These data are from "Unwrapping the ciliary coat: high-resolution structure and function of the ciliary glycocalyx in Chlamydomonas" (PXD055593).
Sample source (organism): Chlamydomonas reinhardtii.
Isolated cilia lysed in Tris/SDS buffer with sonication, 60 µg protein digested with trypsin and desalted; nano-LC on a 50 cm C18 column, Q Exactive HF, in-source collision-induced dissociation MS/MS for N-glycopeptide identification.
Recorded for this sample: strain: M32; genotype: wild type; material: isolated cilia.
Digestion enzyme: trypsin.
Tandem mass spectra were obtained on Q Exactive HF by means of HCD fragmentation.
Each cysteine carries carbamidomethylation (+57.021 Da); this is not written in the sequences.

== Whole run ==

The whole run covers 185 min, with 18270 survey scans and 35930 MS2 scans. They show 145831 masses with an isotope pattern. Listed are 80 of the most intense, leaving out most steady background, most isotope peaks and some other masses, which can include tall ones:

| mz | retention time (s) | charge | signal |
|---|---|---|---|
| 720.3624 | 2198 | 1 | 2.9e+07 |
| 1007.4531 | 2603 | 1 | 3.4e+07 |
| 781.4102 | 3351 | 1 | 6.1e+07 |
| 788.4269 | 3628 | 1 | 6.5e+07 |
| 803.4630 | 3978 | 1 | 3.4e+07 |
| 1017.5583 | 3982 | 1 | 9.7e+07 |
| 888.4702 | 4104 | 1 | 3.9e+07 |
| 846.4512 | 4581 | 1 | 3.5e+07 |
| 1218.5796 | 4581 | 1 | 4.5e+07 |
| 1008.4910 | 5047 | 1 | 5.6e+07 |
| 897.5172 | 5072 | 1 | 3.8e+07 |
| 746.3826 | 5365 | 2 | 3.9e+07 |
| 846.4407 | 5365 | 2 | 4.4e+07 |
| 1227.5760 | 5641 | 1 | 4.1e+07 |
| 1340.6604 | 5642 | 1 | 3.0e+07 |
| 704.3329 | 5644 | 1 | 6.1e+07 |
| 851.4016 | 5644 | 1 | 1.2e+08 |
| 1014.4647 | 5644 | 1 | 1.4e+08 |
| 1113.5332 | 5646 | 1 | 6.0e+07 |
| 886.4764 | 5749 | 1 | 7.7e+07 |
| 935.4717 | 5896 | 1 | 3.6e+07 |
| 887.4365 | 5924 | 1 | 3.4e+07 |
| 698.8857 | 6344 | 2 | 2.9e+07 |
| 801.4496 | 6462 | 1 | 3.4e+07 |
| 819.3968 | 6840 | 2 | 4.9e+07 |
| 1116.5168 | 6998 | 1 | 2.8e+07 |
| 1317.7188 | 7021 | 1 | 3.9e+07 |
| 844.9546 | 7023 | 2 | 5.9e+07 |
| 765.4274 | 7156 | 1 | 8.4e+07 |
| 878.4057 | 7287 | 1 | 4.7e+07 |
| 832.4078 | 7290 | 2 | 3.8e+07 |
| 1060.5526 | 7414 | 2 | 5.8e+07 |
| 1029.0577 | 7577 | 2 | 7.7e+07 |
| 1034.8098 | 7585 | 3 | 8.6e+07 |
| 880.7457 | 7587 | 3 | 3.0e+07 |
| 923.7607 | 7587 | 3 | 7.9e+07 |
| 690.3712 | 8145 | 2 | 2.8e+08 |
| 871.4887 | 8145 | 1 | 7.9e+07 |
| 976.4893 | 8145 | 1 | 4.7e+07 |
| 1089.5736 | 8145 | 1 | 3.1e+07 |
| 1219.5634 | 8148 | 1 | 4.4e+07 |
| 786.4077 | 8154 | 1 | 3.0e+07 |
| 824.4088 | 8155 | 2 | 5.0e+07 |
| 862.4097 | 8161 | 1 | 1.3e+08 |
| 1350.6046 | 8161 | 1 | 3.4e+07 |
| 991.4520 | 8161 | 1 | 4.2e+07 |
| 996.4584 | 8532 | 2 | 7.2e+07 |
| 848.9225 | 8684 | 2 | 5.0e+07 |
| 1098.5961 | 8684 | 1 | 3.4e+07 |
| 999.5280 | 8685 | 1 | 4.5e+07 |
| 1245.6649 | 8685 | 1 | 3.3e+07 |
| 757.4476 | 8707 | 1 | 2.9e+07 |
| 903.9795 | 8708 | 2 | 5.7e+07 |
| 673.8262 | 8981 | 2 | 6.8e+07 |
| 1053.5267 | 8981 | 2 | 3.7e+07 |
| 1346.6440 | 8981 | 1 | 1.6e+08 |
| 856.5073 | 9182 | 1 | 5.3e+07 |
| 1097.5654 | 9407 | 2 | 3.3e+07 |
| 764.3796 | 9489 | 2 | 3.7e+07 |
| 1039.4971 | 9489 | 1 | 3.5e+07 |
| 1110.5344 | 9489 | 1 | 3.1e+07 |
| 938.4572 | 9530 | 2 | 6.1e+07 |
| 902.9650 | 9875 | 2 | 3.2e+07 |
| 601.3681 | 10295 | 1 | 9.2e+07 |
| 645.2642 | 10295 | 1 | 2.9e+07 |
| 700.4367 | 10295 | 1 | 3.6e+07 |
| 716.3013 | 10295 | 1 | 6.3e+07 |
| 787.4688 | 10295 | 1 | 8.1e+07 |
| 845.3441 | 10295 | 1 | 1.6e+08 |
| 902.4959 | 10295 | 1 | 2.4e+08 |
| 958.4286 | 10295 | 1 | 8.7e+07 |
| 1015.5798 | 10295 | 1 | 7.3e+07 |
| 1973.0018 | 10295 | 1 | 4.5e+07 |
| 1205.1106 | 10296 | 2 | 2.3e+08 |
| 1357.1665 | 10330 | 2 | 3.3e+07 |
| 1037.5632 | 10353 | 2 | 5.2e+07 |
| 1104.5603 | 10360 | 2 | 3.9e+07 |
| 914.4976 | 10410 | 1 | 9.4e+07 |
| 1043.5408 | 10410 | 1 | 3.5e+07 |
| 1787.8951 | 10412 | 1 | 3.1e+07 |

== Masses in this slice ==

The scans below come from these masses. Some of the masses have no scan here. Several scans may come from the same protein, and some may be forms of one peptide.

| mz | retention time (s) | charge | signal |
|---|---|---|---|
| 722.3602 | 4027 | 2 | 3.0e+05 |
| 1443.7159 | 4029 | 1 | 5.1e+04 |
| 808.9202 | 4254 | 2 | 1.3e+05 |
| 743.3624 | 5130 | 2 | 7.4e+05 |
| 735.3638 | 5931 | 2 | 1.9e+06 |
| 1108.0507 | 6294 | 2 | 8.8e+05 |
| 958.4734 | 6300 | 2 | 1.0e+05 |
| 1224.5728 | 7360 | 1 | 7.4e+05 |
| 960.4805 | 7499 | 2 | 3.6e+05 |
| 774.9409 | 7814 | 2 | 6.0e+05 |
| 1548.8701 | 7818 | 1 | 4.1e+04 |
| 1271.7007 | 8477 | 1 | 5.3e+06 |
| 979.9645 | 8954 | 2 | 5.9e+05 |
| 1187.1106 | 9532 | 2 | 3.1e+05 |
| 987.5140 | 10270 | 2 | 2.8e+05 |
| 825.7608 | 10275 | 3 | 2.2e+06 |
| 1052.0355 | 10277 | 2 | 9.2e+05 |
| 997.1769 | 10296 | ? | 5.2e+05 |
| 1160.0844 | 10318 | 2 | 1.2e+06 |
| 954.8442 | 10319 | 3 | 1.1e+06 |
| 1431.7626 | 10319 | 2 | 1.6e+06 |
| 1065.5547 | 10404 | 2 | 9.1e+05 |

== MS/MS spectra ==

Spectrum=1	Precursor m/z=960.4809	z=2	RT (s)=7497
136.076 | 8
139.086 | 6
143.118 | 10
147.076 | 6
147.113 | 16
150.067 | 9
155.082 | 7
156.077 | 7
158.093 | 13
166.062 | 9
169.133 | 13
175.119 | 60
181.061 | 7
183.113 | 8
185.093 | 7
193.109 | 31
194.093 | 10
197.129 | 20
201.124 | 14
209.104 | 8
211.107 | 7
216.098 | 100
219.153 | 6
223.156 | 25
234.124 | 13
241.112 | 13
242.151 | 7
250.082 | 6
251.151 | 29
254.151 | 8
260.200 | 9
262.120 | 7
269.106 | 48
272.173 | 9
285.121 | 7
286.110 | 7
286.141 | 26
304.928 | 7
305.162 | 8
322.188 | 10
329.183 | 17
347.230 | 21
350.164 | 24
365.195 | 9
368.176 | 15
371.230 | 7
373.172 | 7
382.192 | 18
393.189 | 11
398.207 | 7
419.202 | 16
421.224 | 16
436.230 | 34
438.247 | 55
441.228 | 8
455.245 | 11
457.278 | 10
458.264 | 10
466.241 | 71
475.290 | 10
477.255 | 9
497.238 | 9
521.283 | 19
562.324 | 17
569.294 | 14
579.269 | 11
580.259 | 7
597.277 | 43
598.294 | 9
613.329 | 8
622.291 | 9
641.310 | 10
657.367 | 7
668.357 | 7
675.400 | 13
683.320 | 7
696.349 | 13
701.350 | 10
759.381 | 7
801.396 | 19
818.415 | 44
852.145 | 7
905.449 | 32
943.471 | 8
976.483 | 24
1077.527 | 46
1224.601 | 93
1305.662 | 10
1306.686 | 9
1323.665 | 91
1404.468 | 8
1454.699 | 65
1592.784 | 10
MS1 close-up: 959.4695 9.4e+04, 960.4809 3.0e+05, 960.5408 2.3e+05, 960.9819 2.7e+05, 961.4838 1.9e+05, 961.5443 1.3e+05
Identified fragments: b2 = 216.098, y11 = 1224.601, y12 = 1323.665, b4 = 466.241, y13 = 1454.699, y1 = 175.119, a4 = 438.247, internal HM = 269.106, y10 = 1077.527, y7 = 818.415, b5 = 597.277, y3 = 436.230, y8 = 905.449, internal LH = 251.151, internal VGE = 286.141, internal LH-CO = 223.156, y9 = 976.483, internal PV = 197.129, y7-NH3 = 801.396, internal LHM = 382.192, b3 = 329.183, y3-NH3 = 419.202, internal HMV = 368.176, b6 = 696.349, internal NF-CO = 234.124, internal HM-CO = 241.112, internal PV-CO = 169.133, y1-NH3 = 158.093, b5-H2O = 579.269, y12-H2O = 1305.662, y2 = 322.188, b12-NH3²⁺ = 641.310, y5 = 622.291, internal NLH = 365.195, internal PVGEN = 497.238, internal PVG = 254.151, y2-NH3 = 305.162, b5-NH3 = 580.259, internal NF = 262.120, a6 = 668.357, internal SP = 185.093
Rank 1: TNLHMVFTASPVGENFR [firm]
Protein: Dynein alpha chain, flagellar outer arm (ODA11, Q39610)

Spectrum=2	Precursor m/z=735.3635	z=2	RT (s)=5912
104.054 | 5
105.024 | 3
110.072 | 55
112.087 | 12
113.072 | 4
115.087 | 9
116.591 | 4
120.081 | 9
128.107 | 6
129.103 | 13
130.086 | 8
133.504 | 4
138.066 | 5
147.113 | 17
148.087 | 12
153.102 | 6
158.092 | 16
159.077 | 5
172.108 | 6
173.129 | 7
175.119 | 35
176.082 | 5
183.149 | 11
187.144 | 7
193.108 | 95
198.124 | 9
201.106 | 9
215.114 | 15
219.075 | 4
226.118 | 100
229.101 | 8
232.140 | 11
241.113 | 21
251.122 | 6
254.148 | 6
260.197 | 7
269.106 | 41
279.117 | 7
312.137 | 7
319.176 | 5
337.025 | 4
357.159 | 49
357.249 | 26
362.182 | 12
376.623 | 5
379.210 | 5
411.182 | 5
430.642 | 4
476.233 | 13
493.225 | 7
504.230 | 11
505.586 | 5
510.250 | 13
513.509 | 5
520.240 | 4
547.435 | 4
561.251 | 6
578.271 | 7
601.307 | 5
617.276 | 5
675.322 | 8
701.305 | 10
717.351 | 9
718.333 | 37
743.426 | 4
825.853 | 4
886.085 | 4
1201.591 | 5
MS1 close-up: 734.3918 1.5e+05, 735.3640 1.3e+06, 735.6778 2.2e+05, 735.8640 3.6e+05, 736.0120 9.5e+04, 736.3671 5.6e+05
Identified fragments: immonium H = 110.072, b2 = 269.106, y3 = 357.249, a2 = 241.113, y1 = 147.113, y1-H2O = 129.103, y1-NH3 = 130.086, y2 = 260.197, y11 = 1201.591, y11²⁺ = 601.307, immonium M = 104.054, y7 = 743.426
Rank 1: HMPMTEGITDPLK [good]
Protein: Dynein alpha chain, flagellar outer arm (ODA11, Q39610)

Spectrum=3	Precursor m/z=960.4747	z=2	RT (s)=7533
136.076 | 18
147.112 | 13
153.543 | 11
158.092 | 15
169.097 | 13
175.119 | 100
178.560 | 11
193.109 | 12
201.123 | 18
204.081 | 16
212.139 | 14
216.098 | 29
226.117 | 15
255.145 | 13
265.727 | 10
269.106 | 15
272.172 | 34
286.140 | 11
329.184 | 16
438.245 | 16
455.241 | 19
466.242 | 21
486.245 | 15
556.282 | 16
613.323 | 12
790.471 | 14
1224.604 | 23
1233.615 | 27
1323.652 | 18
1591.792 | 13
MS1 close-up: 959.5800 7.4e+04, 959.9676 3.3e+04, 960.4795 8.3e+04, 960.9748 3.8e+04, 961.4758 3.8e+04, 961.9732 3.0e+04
The same precursor as scan 1. The peaks in common include that scan's b2, b3, b4, y1, y11 and y12.
Identified fragments: y1 = 175.119, b2 = 216.098, y11 = 1224.604, b4 = 466.242, y12 = 1323.652, b3 = 329.184, a4 = 438.245, y1-NH3 = 158.092, internal HM = 269.106, y14 = 1591.792, internal VGE = 286.140
Rank 1: TNLHMVFTASPVGENFR [good]
Protein: Dynein alpha chain, flagellar outer arm (ODA11, Q39610)

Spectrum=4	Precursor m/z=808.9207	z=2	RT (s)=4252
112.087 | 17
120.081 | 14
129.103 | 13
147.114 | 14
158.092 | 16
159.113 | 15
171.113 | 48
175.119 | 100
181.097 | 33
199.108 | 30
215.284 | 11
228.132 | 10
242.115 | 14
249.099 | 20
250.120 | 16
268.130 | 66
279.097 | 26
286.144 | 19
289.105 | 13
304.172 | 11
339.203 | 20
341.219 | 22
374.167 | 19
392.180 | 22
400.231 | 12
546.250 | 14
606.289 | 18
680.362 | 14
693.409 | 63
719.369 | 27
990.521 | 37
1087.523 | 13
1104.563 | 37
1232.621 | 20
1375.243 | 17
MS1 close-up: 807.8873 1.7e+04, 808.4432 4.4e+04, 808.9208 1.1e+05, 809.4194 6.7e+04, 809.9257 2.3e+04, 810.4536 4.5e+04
Identified fragments: y1 = 175.119, b3-H2O = 268.130, a2 = 171.113, y9 = 990.521, y10 = 1104.563, b2-H2O = 181.097, b2 = 199.108, y6 = 719.369, y11 = 1232.621, y3-NH3 = 374.167, y5 = 606.289, immonium R-NH3 = 112.087, y1-NH3 = 158.092, internal VQ = 228.132
Rank 1: PTSVQNGTILTNSER [firm]
Protein: Dynein alpha chain, flagellar outer arm (ODA11, Q39610)

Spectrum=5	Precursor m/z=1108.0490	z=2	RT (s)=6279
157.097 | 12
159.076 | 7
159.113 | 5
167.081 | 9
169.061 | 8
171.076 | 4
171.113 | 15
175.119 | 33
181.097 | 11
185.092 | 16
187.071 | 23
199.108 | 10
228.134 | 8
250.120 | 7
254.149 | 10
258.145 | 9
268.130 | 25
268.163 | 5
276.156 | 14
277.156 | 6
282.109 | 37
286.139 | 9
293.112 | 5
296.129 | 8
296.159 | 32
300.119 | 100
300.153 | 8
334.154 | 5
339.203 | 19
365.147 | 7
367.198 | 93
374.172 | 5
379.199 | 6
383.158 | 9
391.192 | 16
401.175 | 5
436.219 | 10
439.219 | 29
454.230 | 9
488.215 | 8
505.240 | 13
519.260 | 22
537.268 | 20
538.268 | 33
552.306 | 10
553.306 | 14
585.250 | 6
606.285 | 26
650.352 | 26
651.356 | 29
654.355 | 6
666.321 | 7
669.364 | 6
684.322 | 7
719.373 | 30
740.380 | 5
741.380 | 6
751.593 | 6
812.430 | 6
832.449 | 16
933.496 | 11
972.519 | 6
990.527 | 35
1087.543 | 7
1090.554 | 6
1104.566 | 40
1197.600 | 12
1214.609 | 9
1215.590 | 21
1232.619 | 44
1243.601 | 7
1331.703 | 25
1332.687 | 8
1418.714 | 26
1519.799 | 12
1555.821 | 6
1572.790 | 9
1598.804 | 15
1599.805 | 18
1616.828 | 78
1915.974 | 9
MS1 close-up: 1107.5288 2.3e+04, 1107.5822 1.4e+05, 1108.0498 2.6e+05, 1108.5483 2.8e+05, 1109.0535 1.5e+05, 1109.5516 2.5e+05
Against scan 4, this peptide measures about 598.26 Da heavier. Recurring here: scan 4's y1, y5, y6, y9, y10 and y11.
Identified fragments: internal PSD = 300.119, y15 = 1616.828, y11 = 1232.619, y10 = 1104.566, internal PSD-H2O = 282.109, y9 = 990.527, y1 = 175.119, y6 = 719.373, y13 = 1418.714, y5 = 606.285, y12 = 1331.703, internal PTS-H2O = 268.130, b2 = 187.071, y11-NH3 = 1215.590, y15-NH3 = 1599.805, y7 = 832.449, y3 = 391.192, internal PS = 185.092, y15-H2O = 1598.804, internal GL = 171.113, y4 = 505.240, y14 = 1519.799, internal PS-CO = 157.097, internal PT-H2O = 181.097, y8 = 933.496, internal PT = 199.108, internal PS-H2O = 167.081, internal PTS = 286.139, y11-H2O = 1214.609, b3 = 300.153, internal VQ = 228.134, b2-H2O = 169.061, y4-NH3 = 488.215, y10-NH3 = 1087.543, a2 = 159.076, y9-H2O = 972.519, b4-H2O = 379.199, internal PSDPTS = 585.250, internal QNGT = 401.175, y3-NH3 = 374.172, internal GLP = 268.163
Rank 1: EGLPSDPTSVQNGTILTNSER [firm]
Protein: Dynein alpha chain, flagellar outer arm (ODA11, Q39610)

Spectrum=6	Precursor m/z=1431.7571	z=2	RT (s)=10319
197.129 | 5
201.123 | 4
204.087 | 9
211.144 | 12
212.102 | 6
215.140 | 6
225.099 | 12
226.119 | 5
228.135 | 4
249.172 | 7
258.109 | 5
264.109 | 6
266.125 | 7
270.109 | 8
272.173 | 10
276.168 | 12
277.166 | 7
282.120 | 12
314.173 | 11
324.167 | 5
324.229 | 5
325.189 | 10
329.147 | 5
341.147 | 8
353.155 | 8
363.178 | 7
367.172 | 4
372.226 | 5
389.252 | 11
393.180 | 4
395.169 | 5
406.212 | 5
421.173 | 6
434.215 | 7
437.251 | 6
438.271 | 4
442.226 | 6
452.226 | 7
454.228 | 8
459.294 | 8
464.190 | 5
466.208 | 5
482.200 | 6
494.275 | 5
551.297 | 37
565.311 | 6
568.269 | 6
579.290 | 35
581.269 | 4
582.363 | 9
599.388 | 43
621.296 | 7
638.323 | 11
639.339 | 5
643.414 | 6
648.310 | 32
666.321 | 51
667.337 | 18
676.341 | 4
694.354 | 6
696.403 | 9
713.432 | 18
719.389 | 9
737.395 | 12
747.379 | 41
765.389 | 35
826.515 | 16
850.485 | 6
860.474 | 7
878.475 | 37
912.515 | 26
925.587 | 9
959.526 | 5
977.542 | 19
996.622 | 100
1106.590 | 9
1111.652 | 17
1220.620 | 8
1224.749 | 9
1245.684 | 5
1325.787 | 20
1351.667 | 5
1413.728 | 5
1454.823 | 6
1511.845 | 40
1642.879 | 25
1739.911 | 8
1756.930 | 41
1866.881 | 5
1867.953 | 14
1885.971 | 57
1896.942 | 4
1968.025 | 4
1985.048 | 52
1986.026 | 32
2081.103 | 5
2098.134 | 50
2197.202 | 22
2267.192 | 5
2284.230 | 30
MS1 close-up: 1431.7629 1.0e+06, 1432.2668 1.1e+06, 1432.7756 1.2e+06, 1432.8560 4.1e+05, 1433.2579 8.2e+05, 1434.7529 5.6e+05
Identified fragments: y9 = 996.622, y17 = 1885.971, y18 = 1985.048, b7 = 666.321, y19 = 2098.134, y5 = 599.388, y16 = 1756.930, b8-H2O = 747.379, y14 = 1511.845, a6 = 551.297, b9 = 878.475, b8 = 765.389, b6 = 579.290, b7-H2O = 648.310, y21 = 2284.230, y15 = 1642.879, y20 = 2197.202, y12 = 1325.787, b10 = 977.542, y6 = 713.432, b13-H2O²⁺ = 667.337, y10 = 1111.652, y7 = 826.515, y17-H2O = 1867.953, a8 = 737.395, y2 = 276.168, internal GHS = 282.120, internal HS = 225.099, internal PI = 211.144, b3 = 314.173, a7 = 638.323, y3 = 389.252, internal LNP = 325.189, y5-NH3 = 582.363, y6-NH3 = 696.403, b11 = 1106.590, y8 = 925.587, internal AGHS = 353.155, y16-NH3 = 1739.911, b12 = 1220.620, internal AGH = 266.125, b9-H2O = 860.474, internal TI = 215.140, internal NP = 212.102, internal GHS-H2O = 264.109, a9 = 850.485, internal HSVL = 437.251, b5 = 442.226, y13 = 1454.823, y21-NH3 = 2267.192, internal PII = 324.229, internal EAG = 258.109, b18 = 1866.881, internal TI-H2O = 197.129, b10-H2O = 959.526, y19-NH3 = 2081.103, b13 = 1351.667, y3-NH3 = 372.226, internal HSV = 324.167, internal EAGH = 395.169, y18-NH3 = 1968.025, b13²⁺ = 676.341, internal LNPI = 438.271, internal LN = 228.135
Rank 1: AIEAGHSVLVENMGETIDAVLNPIITR [firm]
Protein: Dynein alpha chain, flagellar outer arm (ODA11, Q39610)

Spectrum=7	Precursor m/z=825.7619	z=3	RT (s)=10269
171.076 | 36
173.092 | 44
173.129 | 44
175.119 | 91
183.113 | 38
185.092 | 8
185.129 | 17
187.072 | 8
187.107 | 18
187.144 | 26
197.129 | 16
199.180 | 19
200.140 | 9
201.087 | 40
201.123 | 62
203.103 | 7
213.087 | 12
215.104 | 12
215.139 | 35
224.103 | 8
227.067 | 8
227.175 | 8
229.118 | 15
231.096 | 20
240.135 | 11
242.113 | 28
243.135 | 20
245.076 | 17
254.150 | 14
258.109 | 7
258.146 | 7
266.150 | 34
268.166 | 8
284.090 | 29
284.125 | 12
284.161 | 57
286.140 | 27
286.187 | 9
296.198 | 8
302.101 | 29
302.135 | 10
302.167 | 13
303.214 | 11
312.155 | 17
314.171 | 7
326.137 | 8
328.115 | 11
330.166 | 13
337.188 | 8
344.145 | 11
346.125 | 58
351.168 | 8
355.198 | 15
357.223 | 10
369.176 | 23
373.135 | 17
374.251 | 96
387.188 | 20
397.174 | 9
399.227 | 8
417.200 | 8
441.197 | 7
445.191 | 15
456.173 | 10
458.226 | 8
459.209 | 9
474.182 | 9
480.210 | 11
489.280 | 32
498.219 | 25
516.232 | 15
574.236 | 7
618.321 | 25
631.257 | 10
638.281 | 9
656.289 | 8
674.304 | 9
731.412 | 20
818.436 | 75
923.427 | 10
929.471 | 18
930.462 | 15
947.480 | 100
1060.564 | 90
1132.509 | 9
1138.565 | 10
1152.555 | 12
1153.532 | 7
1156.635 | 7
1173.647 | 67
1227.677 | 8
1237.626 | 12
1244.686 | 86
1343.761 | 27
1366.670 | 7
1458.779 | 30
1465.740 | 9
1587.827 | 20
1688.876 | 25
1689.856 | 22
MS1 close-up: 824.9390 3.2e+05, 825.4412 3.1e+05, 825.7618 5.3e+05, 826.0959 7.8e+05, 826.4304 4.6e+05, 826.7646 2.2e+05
Identified fragments: y8 = 947.480, y3 = 374.251, y1 = 175.119, y9 = 1060.564, y11 = 1244.686, y7 = 818.436, y10 = 1173.647, b2 = 201.123, internal TED = 346.125, b3-H2O = 284.161, internal TA = 173.092, a2 = 173.129, internal AE = 201.087, b2-H2O = 183.113, internal IT = 215.139, y4 = 489.280, y13 = 1458.779, internal EGD-H2O = 284.090, internal EGD = 302.101, internal GDI = 286.140, y12 = 1343.761, internal IT-CO = 187.144, y15 = 1688.876, y5 = 618.321, internal IE = 243.135, y6 = 731.412, y14 = 1587.827, internal TE = 231.096, internal GDIT = 387.188, internal LI-CO = 199.180, y8-H2O = 929.471, internal DV-CO = 187.107, internal AL = 185.129, internal DIT-H2O = 312.155, internal AEGD = 373.135, internal ED = 245.076, internal IT-H2O = 197.129, b4-H2O = 355.198, y8-NH3 = 930.462, internal DI = 229.118, internal TEDV = 445.191, internal DIT = 330.166, internal TE-H2O = 213.087, internal DV = 215.104, internal TAE-H2O = 284.125, internal TED-H2O = 328.115, internal EDV = 344.145, y2 = 303.214, internal TAE = 302.135, y3-NH3 = 357.223, internal AK = 200.140, b7 = 674.304, y2-NH3 = 286.187, internal DITE = 459.209, b11 = 1132.509, internal LI = 227.175, internal EG = 187.072, internal EDV-H2O = 326.137, internal ED-H2O = 227.067, b7-H2O = 656.289, internal DVAL = 399.227, internal TE-CO = 203.103, internal AEG = 258.109
Rank 1: LSTAEGDITEDVALIESLEDAKR [firm]
Protein: Dynein alpha chain, flagellar outer arm (ODA11, Q39610)

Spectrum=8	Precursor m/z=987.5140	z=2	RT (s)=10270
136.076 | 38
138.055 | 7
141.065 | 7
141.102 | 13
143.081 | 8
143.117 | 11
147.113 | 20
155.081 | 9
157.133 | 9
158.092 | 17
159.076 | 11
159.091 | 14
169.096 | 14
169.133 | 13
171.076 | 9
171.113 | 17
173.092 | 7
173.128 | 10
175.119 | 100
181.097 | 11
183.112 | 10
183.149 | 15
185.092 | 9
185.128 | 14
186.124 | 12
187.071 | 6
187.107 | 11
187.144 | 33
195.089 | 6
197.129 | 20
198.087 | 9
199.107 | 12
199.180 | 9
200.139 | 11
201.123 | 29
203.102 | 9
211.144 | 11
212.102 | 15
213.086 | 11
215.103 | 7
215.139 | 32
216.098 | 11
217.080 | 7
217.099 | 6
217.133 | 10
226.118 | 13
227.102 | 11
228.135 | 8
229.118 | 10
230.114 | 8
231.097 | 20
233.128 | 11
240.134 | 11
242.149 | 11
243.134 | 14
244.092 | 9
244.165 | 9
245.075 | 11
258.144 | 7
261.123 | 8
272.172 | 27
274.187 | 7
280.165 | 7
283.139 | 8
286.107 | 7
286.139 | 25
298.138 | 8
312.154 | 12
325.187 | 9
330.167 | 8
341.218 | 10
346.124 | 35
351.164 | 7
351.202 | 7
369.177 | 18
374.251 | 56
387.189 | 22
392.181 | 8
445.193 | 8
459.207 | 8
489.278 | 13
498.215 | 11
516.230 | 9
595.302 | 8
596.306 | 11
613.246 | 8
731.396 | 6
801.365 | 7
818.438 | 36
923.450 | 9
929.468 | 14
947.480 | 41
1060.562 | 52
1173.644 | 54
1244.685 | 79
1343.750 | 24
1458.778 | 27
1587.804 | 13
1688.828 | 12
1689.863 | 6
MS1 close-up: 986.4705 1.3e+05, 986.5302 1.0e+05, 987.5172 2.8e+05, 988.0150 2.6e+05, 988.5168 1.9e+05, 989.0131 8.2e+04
Against scan 7, this peptide measures about 501.25 Da lighter. Recurring here: scan 7's y4, y7, y8, y9, y10, y11, y12 and y13.
Identified fragments: y1 = 175.119, y11 = 1244.685, y3 = 374.251, y10 = 1173.644, y9 = 1060.562, y8 = 947.480, y7 = 818.438, internal TED = 346.124, internal IT-CO = 187.144, internal IT = 215.139, internal SL = 201.123, y13 = 1458.778, b3 = 286.139, y12 = 1343.750, b4 = 387.189, internal IT-H2O = 197.129, internal TE = 231.097, b4-H2O = 369.177, internal VA = 171.113, y1-NH3 = 158.092, y8-H2O = 929.468, internal AL = 185.128, internal IE = 243.134, y4 = 489.278, internal DIT-H2O = 312.154, b5-H2O = 498.215, internal VA-CO = 143.117, internal DA-CO = 159.076, internal AK = 200.139, internal TE-H2O = 213.086, internal ED = 245.075, internal DV-CO = 187.107, internal SL-CO = 173.128, internal DI = 229.118, internal SL-H2O = 183.112, internal TE-CO = 203.102, internal AL-CO = 157.133, b5 = 516.230, b6-H2O = 613.246, internal DIT = 330.167, internal TEDV = 445.193, internal DITE = 459.207, a3 = 258.144, internal DV = 215.103, b8 = 801.365, internal ES = 217.080, internal DA = 187.071
Rank 1: GDITEDVALIESLEDAKR [firm]
Protein: Dynein alpha chain, flagellar outer arm (ODA11, Q39610)

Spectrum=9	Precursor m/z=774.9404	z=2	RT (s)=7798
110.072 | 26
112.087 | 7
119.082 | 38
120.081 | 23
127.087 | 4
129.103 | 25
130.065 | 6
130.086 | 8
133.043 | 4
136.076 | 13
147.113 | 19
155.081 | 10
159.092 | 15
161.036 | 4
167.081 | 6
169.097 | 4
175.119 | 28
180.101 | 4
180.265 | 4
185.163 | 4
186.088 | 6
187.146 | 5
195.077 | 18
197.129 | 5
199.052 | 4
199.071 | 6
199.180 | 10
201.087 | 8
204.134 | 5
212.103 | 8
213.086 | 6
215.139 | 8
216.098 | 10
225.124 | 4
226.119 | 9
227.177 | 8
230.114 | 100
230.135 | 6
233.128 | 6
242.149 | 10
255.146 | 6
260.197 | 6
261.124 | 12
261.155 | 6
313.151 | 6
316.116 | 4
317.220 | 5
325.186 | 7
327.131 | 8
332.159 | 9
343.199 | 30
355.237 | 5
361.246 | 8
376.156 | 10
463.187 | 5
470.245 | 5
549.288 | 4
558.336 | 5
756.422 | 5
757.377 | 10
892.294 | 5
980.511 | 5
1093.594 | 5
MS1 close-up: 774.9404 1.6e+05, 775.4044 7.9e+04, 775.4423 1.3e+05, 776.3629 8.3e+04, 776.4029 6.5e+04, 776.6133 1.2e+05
Identified fragments: b2 = 230.114, b3 = 343.199, y1-H2O = 129.103, immonium F = 120.081, y1 = 147.113, b2-H2O = 212.103, y1-NH3 = 130.086, y3 = 361.246, b3-H2O = 325.186, y2 = 260.197, b2-NH3 = 213.086, internal QLI = 355.237, y9 = 1093.594, y8 = 980.511
Rank 1: TQLIIQNTEFTIK [firm]
Protein: Dynein alpha chain, flagellar outer arm (ODA11, Q39610)

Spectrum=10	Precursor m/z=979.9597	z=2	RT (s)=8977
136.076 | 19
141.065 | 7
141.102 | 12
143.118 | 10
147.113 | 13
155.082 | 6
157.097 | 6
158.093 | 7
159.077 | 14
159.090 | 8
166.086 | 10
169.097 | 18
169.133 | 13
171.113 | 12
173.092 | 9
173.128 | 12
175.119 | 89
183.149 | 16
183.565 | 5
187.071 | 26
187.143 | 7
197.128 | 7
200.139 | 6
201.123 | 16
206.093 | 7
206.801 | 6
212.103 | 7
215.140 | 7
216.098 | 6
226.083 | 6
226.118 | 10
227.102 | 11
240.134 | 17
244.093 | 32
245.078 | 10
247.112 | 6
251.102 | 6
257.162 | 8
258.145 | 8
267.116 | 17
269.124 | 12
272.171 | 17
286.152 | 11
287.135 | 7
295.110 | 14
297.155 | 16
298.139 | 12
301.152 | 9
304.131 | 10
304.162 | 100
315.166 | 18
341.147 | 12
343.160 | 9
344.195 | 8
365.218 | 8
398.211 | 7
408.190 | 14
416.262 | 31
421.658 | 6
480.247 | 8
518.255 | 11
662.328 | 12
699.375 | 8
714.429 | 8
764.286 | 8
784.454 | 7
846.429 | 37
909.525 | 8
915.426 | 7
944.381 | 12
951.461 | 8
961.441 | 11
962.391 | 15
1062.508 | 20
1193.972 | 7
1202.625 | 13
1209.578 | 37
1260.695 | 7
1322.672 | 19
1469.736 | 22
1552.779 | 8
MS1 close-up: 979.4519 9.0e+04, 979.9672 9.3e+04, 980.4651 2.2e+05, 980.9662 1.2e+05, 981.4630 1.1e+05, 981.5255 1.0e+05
Identified fragments: y2 = 304.162, y1 = 175.119, y7 = 846.429, y10 = 1209.578, b3 = 244.093, b2 = 187.071, y12 = 1469.736, y9 = 1062.508, y11 = 1322.672, a4 = 315.166, internal M(+15.99)F-CO = 267.116, a2 = 159.077, internal M(+15.99)F = 295.110, y2-H2O = 286.152, y8 = 961.441, y4 = 518.255, internal DE = 245.078, internal GVM(+15.99) = 304.131, b4 = 343.160, y16²⁺ = 951.461, y2-NH3 = 287.135, y1-NH3 = 158.093, b3-H2O = 226.083, internal VM(+15.99) = 247.112, a3 = 216.098, internal GV = 157.097
Rank 1: GEGVM(+15.99)FLFTDSQIVDER [firm]
Protein: Dynein alpha chain, flagellar outer arm (ODA11, Q39610)

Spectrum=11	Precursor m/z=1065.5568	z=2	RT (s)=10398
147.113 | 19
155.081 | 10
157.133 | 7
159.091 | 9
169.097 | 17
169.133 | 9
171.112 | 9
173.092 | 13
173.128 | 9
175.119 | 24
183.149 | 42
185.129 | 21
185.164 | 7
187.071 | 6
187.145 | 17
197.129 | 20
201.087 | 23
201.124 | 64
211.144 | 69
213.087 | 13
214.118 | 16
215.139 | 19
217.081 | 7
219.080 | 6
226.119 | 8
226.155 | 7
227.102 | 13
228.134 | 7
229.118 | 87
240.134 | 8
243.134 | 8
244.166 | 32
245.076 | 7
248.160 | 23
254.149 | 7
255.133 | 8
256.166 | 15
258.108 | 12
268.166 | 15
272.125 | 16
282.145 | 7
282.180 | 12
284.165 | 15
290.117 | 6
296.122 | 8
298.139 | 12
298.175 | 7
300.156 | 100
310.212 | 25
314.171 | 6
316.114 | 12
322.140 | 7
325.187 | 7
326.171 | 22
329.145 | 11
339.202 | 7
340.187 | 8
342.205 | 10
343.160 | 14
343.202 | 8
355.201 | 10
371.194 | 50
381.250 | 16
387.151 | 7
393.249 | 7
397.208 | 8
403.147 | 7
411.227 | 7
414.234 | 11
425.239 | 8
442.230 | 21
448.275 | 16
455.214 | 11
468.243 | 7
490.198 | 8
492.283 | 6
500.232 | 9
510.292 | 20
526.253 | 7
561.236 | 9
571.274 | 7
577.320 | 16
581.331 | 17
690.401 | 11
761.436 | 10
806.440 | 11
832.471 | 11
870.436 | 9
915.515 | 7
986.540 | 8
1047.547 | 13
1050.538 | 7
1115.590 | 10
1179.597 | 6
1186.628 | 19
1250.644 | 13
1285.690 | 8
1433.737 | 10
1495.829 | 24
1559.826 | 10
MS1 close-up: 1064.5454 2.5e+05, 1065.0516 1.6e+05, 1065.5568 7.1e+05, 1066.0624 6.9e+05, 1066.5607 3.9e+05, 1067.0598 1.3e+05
Identified fragments: b3 = 300.156, b2 = 229.118, a2 = 201.124, b4 = 371.194, internal PLV = 310.212, y15-CH4SO = 1495.829, y2 = 248.160, b5 = 442.230, internal PLVAE = 510.292, y1 = 147.113, y12-CH4SO = 1186.628, internal PLVAEA = 581.331, internal AAE = 272.125, internal AAA = 214.118, y5 = 577.320, internal PLVA = 381.250, y4 = 448.275, internal LAA = 256.166, internal AAAE = 343.160, y12 = 1250.644, internal AEP = 298.139, y6 = 690.401, a5 = 414.234, y8 = 832.471, y7 = 761.436, y11-CH4SO = 1115.590, y15 = 1559.826, internal EPL = 340.187, b6 = 571.274, b3-H2O = 282.145, y10 = 1050.538, y9-CH4SO = 915.515, internal AM(+15.99)A = 290.117, internal ALE = 314.171, y11 = 1179.597
Rank 1: DLAAAEPLVAEAM(+15.99)AALETVTK [firm]
Protein: Dynein alpha chain, flagellar outer arm (ODA11, Q39610)

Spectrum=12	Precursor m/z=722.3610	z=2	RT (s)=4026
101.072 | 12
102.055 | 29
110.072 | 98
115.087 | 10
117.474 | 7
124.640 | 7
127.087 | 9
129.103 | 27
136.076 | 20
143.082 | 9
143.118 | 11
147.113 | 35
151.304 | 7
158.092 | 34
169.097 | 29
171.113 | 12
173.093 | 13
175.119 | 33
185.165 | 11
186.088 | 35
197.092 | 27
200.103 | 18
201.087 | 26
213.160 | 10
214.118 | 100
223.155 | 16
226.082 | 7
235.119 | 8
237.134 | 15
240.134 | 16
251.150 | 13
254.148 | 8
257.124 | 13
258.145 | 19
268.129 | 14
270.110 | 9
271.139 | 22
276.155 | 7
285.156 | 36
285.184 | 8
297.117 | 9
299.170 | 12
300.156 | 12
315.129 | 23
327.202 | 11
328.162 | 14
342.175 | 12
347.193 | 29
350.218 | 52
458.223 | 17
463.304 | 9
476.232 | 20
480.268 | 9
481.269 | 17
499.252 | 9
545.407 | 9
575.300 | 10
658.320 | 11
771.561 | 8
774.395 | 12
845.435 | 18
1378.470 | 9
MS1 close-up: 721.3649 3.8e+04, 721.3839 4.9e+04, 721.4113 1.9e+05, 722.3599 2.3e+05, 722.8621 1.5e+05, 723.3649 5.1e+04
Identified fragments: b2 = 214.118, b3 = 285.156, y1 = 147.113, immonium E = 102.055, y3 = 347.193, b2-NH3 = 197.092, y1-H2O = 129.103, internal NAE = 315.129, internal AAQ = 271.139, y4 = 476.232, y2-H2O = 258.145, y8 = 845.435, y4-H2O = 458.223, b3-NH3 = 268.129, internal NAAA = 328.162, internal NAA = 257.124, internal AQV = 299.170, immonium Q = 101.072, internal VEA = 300.156, internal AAAQ = 342.175, y7 = 774.395, y5 = 575.300, internal NAE-H2O = 297.117, y2 = 276.155
Rank 1: VNAENAAAQVEAEK [firm]
Protein: Dynein alpha chain, flagellar outer arm (ODA11, Q39610)

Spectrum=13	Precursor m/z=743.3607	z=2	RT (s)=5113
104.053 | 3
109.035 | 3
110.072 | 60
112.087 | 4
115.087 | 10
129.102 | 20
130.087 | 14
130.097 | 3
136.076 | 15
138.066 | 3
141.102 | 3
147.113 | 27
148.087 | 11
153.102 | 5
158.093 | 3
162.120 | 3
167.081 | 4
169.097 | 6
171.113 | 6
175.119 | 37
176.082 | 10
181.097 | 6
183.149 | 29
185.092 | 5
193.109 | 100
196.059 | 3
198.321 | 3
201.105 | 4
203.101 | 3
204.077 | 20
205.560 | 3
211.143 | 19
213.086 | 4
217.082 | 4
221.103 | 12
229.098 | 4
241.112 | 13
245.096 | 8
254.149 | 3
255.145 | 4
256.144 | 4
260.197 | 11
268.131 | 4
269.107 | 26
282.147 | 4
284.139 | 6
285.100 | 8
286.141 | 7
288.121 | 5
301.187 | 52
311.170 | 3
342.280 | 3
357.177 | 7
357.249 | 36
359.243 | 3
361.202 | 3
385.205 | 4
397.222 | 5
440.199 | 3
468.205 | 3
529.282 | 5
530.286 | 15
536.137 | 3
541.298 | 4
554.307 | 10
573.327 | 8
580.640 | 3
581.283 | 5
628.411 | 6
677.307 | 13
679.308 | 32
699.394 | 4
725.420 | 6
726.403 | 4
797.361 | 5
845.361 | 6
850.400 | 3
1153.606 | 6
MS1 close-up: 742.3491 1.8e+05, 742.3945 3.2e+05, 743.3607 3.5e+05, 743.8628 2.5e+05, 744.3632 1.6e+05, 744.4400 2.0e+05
Relative to scan 2, this peptide measures about 15.99 Da heavier. Shared peaks include that scan's b2, y1, y2 and y3.
Identified fragments: immonium H = 110.072, y3 = 357.249, y1 = 147.113, b2 = 269.107, y1-H2O = 129.102, y1-NH3 = 130.087, a2 = 241.112, y2 = 260.197, y5 = 573.327, y11-CH4SO = 1153.606, y7-H2O = 725.420, internal TEG = 288.121, y7-NH3 = 726.403, immonium M = 104.053
Rank 1: HMPM(+15.99)TEGITDPLK [good]
Protein: Dynein alpha chain, flagellar outer arm (ODA11, Q39610)

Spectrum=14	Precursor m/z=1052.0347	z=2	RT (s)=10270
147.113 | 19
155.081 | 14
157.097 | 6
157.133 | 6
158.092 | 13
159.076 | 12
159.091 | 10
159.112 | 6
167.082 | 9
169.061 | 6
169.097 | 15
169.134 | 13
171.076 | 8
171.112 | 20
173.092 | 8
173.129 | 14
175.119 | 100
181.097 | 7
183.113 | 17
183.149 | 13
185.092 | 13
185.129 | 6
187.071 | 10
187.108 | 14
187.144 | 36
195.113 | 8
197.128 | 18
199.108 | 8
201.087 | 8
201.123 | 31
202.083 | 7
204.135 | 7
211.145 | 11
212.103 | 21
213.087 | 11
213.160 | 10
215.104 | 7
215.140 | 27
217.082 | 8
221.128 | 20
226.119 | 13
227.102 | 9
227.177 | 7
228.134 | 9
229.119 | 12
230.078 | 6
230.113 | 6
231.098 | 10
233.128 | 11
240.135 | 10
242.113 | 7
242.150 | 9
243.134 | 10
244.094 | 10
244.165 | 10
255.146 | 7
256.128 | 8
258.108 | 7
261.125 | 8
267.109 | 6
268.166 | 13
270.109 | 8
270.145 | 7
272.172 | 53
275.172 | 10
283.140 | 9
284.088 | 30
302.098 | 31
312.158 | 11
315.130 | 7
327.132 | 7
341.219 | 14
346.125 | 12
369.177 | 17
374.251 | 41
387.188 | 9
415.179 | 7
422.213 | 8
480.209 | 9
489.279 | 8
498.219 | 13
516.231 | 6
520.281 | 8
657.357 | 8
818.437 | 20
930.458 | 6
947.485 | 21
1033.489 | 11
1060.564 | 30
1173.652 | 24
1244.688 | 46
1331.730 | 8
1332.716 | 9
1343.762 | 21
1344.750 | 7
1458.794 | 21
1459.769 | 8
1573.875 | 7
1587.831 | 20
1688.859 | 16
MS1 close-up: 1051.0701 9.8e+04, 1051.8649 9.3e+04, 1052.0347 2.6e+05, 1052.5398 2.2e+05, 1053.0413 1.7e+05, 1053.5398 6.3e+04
Relative to scan 8, the neutral mass is about 129.04 Da heavier. The peaks in common include scan 8's y4, y7, y8, y9, y10, y11, y12 and y13. Moved by the same mass: that scan's b3 to 415.179 (b4 here), b4 to 516.231 (b5 here).
Identified fragments: y1 = 175.119, y11 = 1244.688, y3 = 374.251, b3 = 302.098, y9 = 1060.564, b3-H2O = 284.088, y10 = 1173.652, y12 = 1343.762, y8 = 947.485, y13 = 1458.794, y7 = 818.437, y14 = 1587.831, y15 = 1688.859, y1-NH3 = 158.092, b5-H2O = 498.219, a2 = 159.076, internal TED = 346.125, b2 = 187.071, a4 = 387.188, y4 = 489.279, b4 = 415.179, b5 = 516.231, b2-H2O = 169.061, y8-NH3 = 930.458
Rank 1: EGDITEDVALIESLEDAKR [firm]
Protein: Dynein alpha chain, flagellar outer arm (ODA11, Q39610)

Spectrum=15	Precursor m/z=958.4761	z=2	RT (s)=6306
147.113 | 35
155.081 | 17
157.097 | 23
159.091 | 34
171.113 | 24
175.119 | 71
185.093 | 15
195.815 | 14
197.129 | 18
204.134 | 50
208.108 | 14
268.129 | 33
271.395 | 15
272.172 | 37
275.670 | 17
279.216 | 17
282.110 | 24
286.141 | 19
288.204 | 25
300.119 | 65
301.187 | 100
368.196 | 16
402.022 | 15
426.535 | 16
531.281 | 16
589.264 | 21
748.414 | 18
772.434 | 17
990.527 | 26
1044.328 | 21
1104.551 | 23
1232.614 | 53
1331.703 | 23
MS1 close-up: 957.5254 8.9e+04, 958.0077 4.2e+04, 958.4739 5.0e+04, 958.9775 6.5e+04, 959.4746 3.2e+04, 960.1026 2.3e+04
Relative to scan 4, the neutral mass is about 299.11 Da heavier. The peaks in common include that scan's y1, y9, y10 and y11.
Identified fragments: y1 = 175.119, b3 = 300.119, y11 = 1232.614, internal PTS-H2O = 268.129, y9 = 990.527, b3-H2O = 282.110, y12 = 1331.703, a2 = 157.097, y10 = 1104.551, y5-NH3 = 589.264, internal PTS = 286.141, b2 = 185.093
Rank 1: PSDPTSVQNGTILTNSER [good]
Protein: Dynein alpha chain, flagellar outer arm (ODA11, Q39610)

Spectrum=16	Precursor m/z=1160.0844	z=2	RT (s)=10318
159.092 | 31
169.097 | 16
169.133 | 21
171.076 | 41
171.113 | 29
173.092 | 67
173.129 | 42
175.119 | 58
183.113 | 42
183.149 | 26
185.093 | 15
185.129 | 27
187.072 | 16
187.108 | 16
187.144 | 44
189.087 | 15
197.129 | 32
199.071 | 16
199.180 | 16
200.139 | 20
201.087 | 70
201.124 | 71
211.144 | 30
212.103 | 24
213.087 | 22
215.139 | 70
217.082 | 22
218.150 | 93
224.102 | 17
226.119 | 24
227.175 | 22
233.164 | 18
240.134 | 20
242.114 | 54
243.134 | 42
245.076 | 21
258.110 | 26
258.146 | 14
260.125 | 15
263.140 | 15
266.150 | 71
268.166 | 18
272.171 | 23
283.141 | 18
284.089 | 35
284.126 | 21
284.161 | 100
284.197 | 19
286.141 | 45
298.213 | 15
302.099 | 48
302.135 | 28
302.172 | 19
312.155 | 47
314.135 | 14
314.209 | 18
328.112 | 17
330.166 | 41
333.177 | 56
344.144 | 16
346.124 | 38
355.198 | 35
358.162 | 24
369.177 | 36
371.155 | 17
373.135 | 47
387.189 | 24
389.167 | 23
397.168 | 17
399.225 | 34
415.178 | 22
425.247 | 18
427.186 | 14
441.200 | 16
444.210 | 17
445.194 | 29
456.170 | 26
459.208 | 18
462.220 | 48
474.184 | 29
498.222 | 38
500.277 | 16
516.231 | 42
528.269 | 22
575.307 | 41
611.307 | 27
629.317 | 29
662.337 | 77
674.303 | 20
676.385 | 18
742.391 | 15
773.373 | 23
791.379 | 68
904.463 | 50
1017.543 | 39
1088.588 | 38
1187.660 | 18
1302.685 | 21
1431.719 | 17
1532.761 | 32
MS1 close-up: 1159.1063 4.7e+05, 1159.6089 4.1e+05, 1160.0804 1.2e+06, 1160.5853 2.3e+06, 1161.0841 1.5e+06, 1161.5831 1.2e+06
Compared with scan 7, the neutral mass is about 156.11 Da lighter. Recurring here: that scan's b2 and b7. Moved by the same mass: scan 7's y4 to 333.177 (y3 here), y5 to 462.220 (y4 here), y6 to 575.307 (y5 here), y7 to 662.337 (y6 here), y8 to 791.379 (y7 here).
Identified fragments: b3-H2O = 284.161, y2 = 218.150, y6 = 662.337, b2 = 201.124, y7 = 791.379, y3 = 333.177, internal STA-H2O = 242.114, y8 = 904.463, y4 = 462.220, internal EGD = 302.099, internal DIT-H2O = 312.155, internal AEGD = 373.135, internal GDI = 286.141, a2 = 173.129, b2-H2O = 183.113, internal DIT = 330.166, y5 = 575.307, y9 = 1017.543, y10 = 1088.588, internal TED = 346.124, internal EGD-H2O = 284.089, b4-H2O = 355.198, internal DVAL = 399.225, y14 = 1532.761, y4-NH3 = 445.194, internal TAE = 302.135, internal AEG = 258.110, internal GDIT = 387.189, internal LED = 358.162, internal STAE = 389.167, y7-H2O = 773.373, y12 = 1302.685, internal TAE-H2O = 284.126, b7 = 674.303, y2-H2O = 200.139, internal VAL = 284.197, b3 = 302.172, internal DITE = 459.208, y11 = 1187.660, y4-H2O = 444.210, y13 = 1431.719, internal TED-H2O = 328.112, internal EDV = 344.144, internal STA = 260.125, internal ALI = 298.213
Rank 1: LSTAEGDITEDVALIESLEDAK [firm]
Protein: Dynein alpha chain, flagellar outer arm (ODA11, Q39610)

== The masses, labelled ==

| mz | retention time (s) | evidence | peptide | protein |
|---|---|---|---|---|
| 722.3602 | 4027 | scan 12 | VNAENAAAQVEAEK | ODA11 |
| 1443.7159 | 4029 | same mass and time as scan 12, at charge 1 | VNAENAAAQVEAEK | ODA11 |
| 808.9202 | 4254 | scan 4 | PTSVQNGTILTNSER | ODA11 |
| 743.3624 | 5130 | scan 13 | HMPM(+15.99)TEGITDPLK | ODA11 |
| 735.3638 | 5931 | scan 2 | HMPMTEGITDPLK | ODA11 |
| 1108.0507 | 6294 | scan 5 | EGLPSDPTSVQNGTILTNSER | ODA11 |
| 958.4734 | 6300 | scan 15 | PSDPTSVQNGTILTNSER | ODA11 |
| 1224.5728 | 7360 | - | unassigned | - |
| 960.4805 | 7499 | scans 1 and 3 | TNLHMVFTASPVGENFR | ODA11 |
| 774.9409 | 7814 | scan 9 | TQLIIQNTEFTIK | ODA11 |
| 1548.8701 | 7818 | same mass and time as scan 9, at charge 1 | TQLIIQNTEFTIK | ODA11 |
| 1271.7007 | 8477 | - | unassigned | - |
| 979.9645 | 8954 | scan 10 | GEGVM(+15.99)FLFTDSQIVDER | ODA11 |
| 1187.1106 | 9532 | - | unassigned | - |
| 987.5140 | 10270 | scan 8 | GDITEDVALIESLEDAKR | ODA11 |
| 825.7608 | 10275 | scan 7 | LSTAEGDITEDVALIESLEDAKR | ODA11 |
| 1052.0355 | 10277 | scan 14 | EGDITEDVALIESLEDAKR | ODA11 |
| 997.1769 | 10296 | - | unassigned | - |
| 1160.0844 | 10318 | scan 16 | LSTAEGDITEDVALIESLEDAK | ODA11 |
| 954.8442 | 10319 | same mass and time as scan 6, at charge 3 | AIEAGHSVLVENMGETIDAVLNPIITR | ODA11 |
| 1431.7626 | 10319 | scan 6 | AIEAGHSVLVENMGETIDAVLNPIITR | ODA11 |
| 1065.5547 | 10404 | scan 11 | DLAAAEPLVAEAM(+15.99)AALETVTK | ODA11 |

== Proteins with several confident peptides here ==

- Scans 1, 2, 3, 4, 5, 6, 7, 8, 9, 10, 11, 12, 13, 14, 15 and 16: 14 peptides of Dynein alpha chain, flagellar outer arm (ODA11, Q39610). These scans cover residues 2767-2783, 2839-2855, 3010-3023, 3041-3061, 3306-3318, 3332-3352, 3393-3419, 3497-3509 and 3521-3543 of its 4499 residues.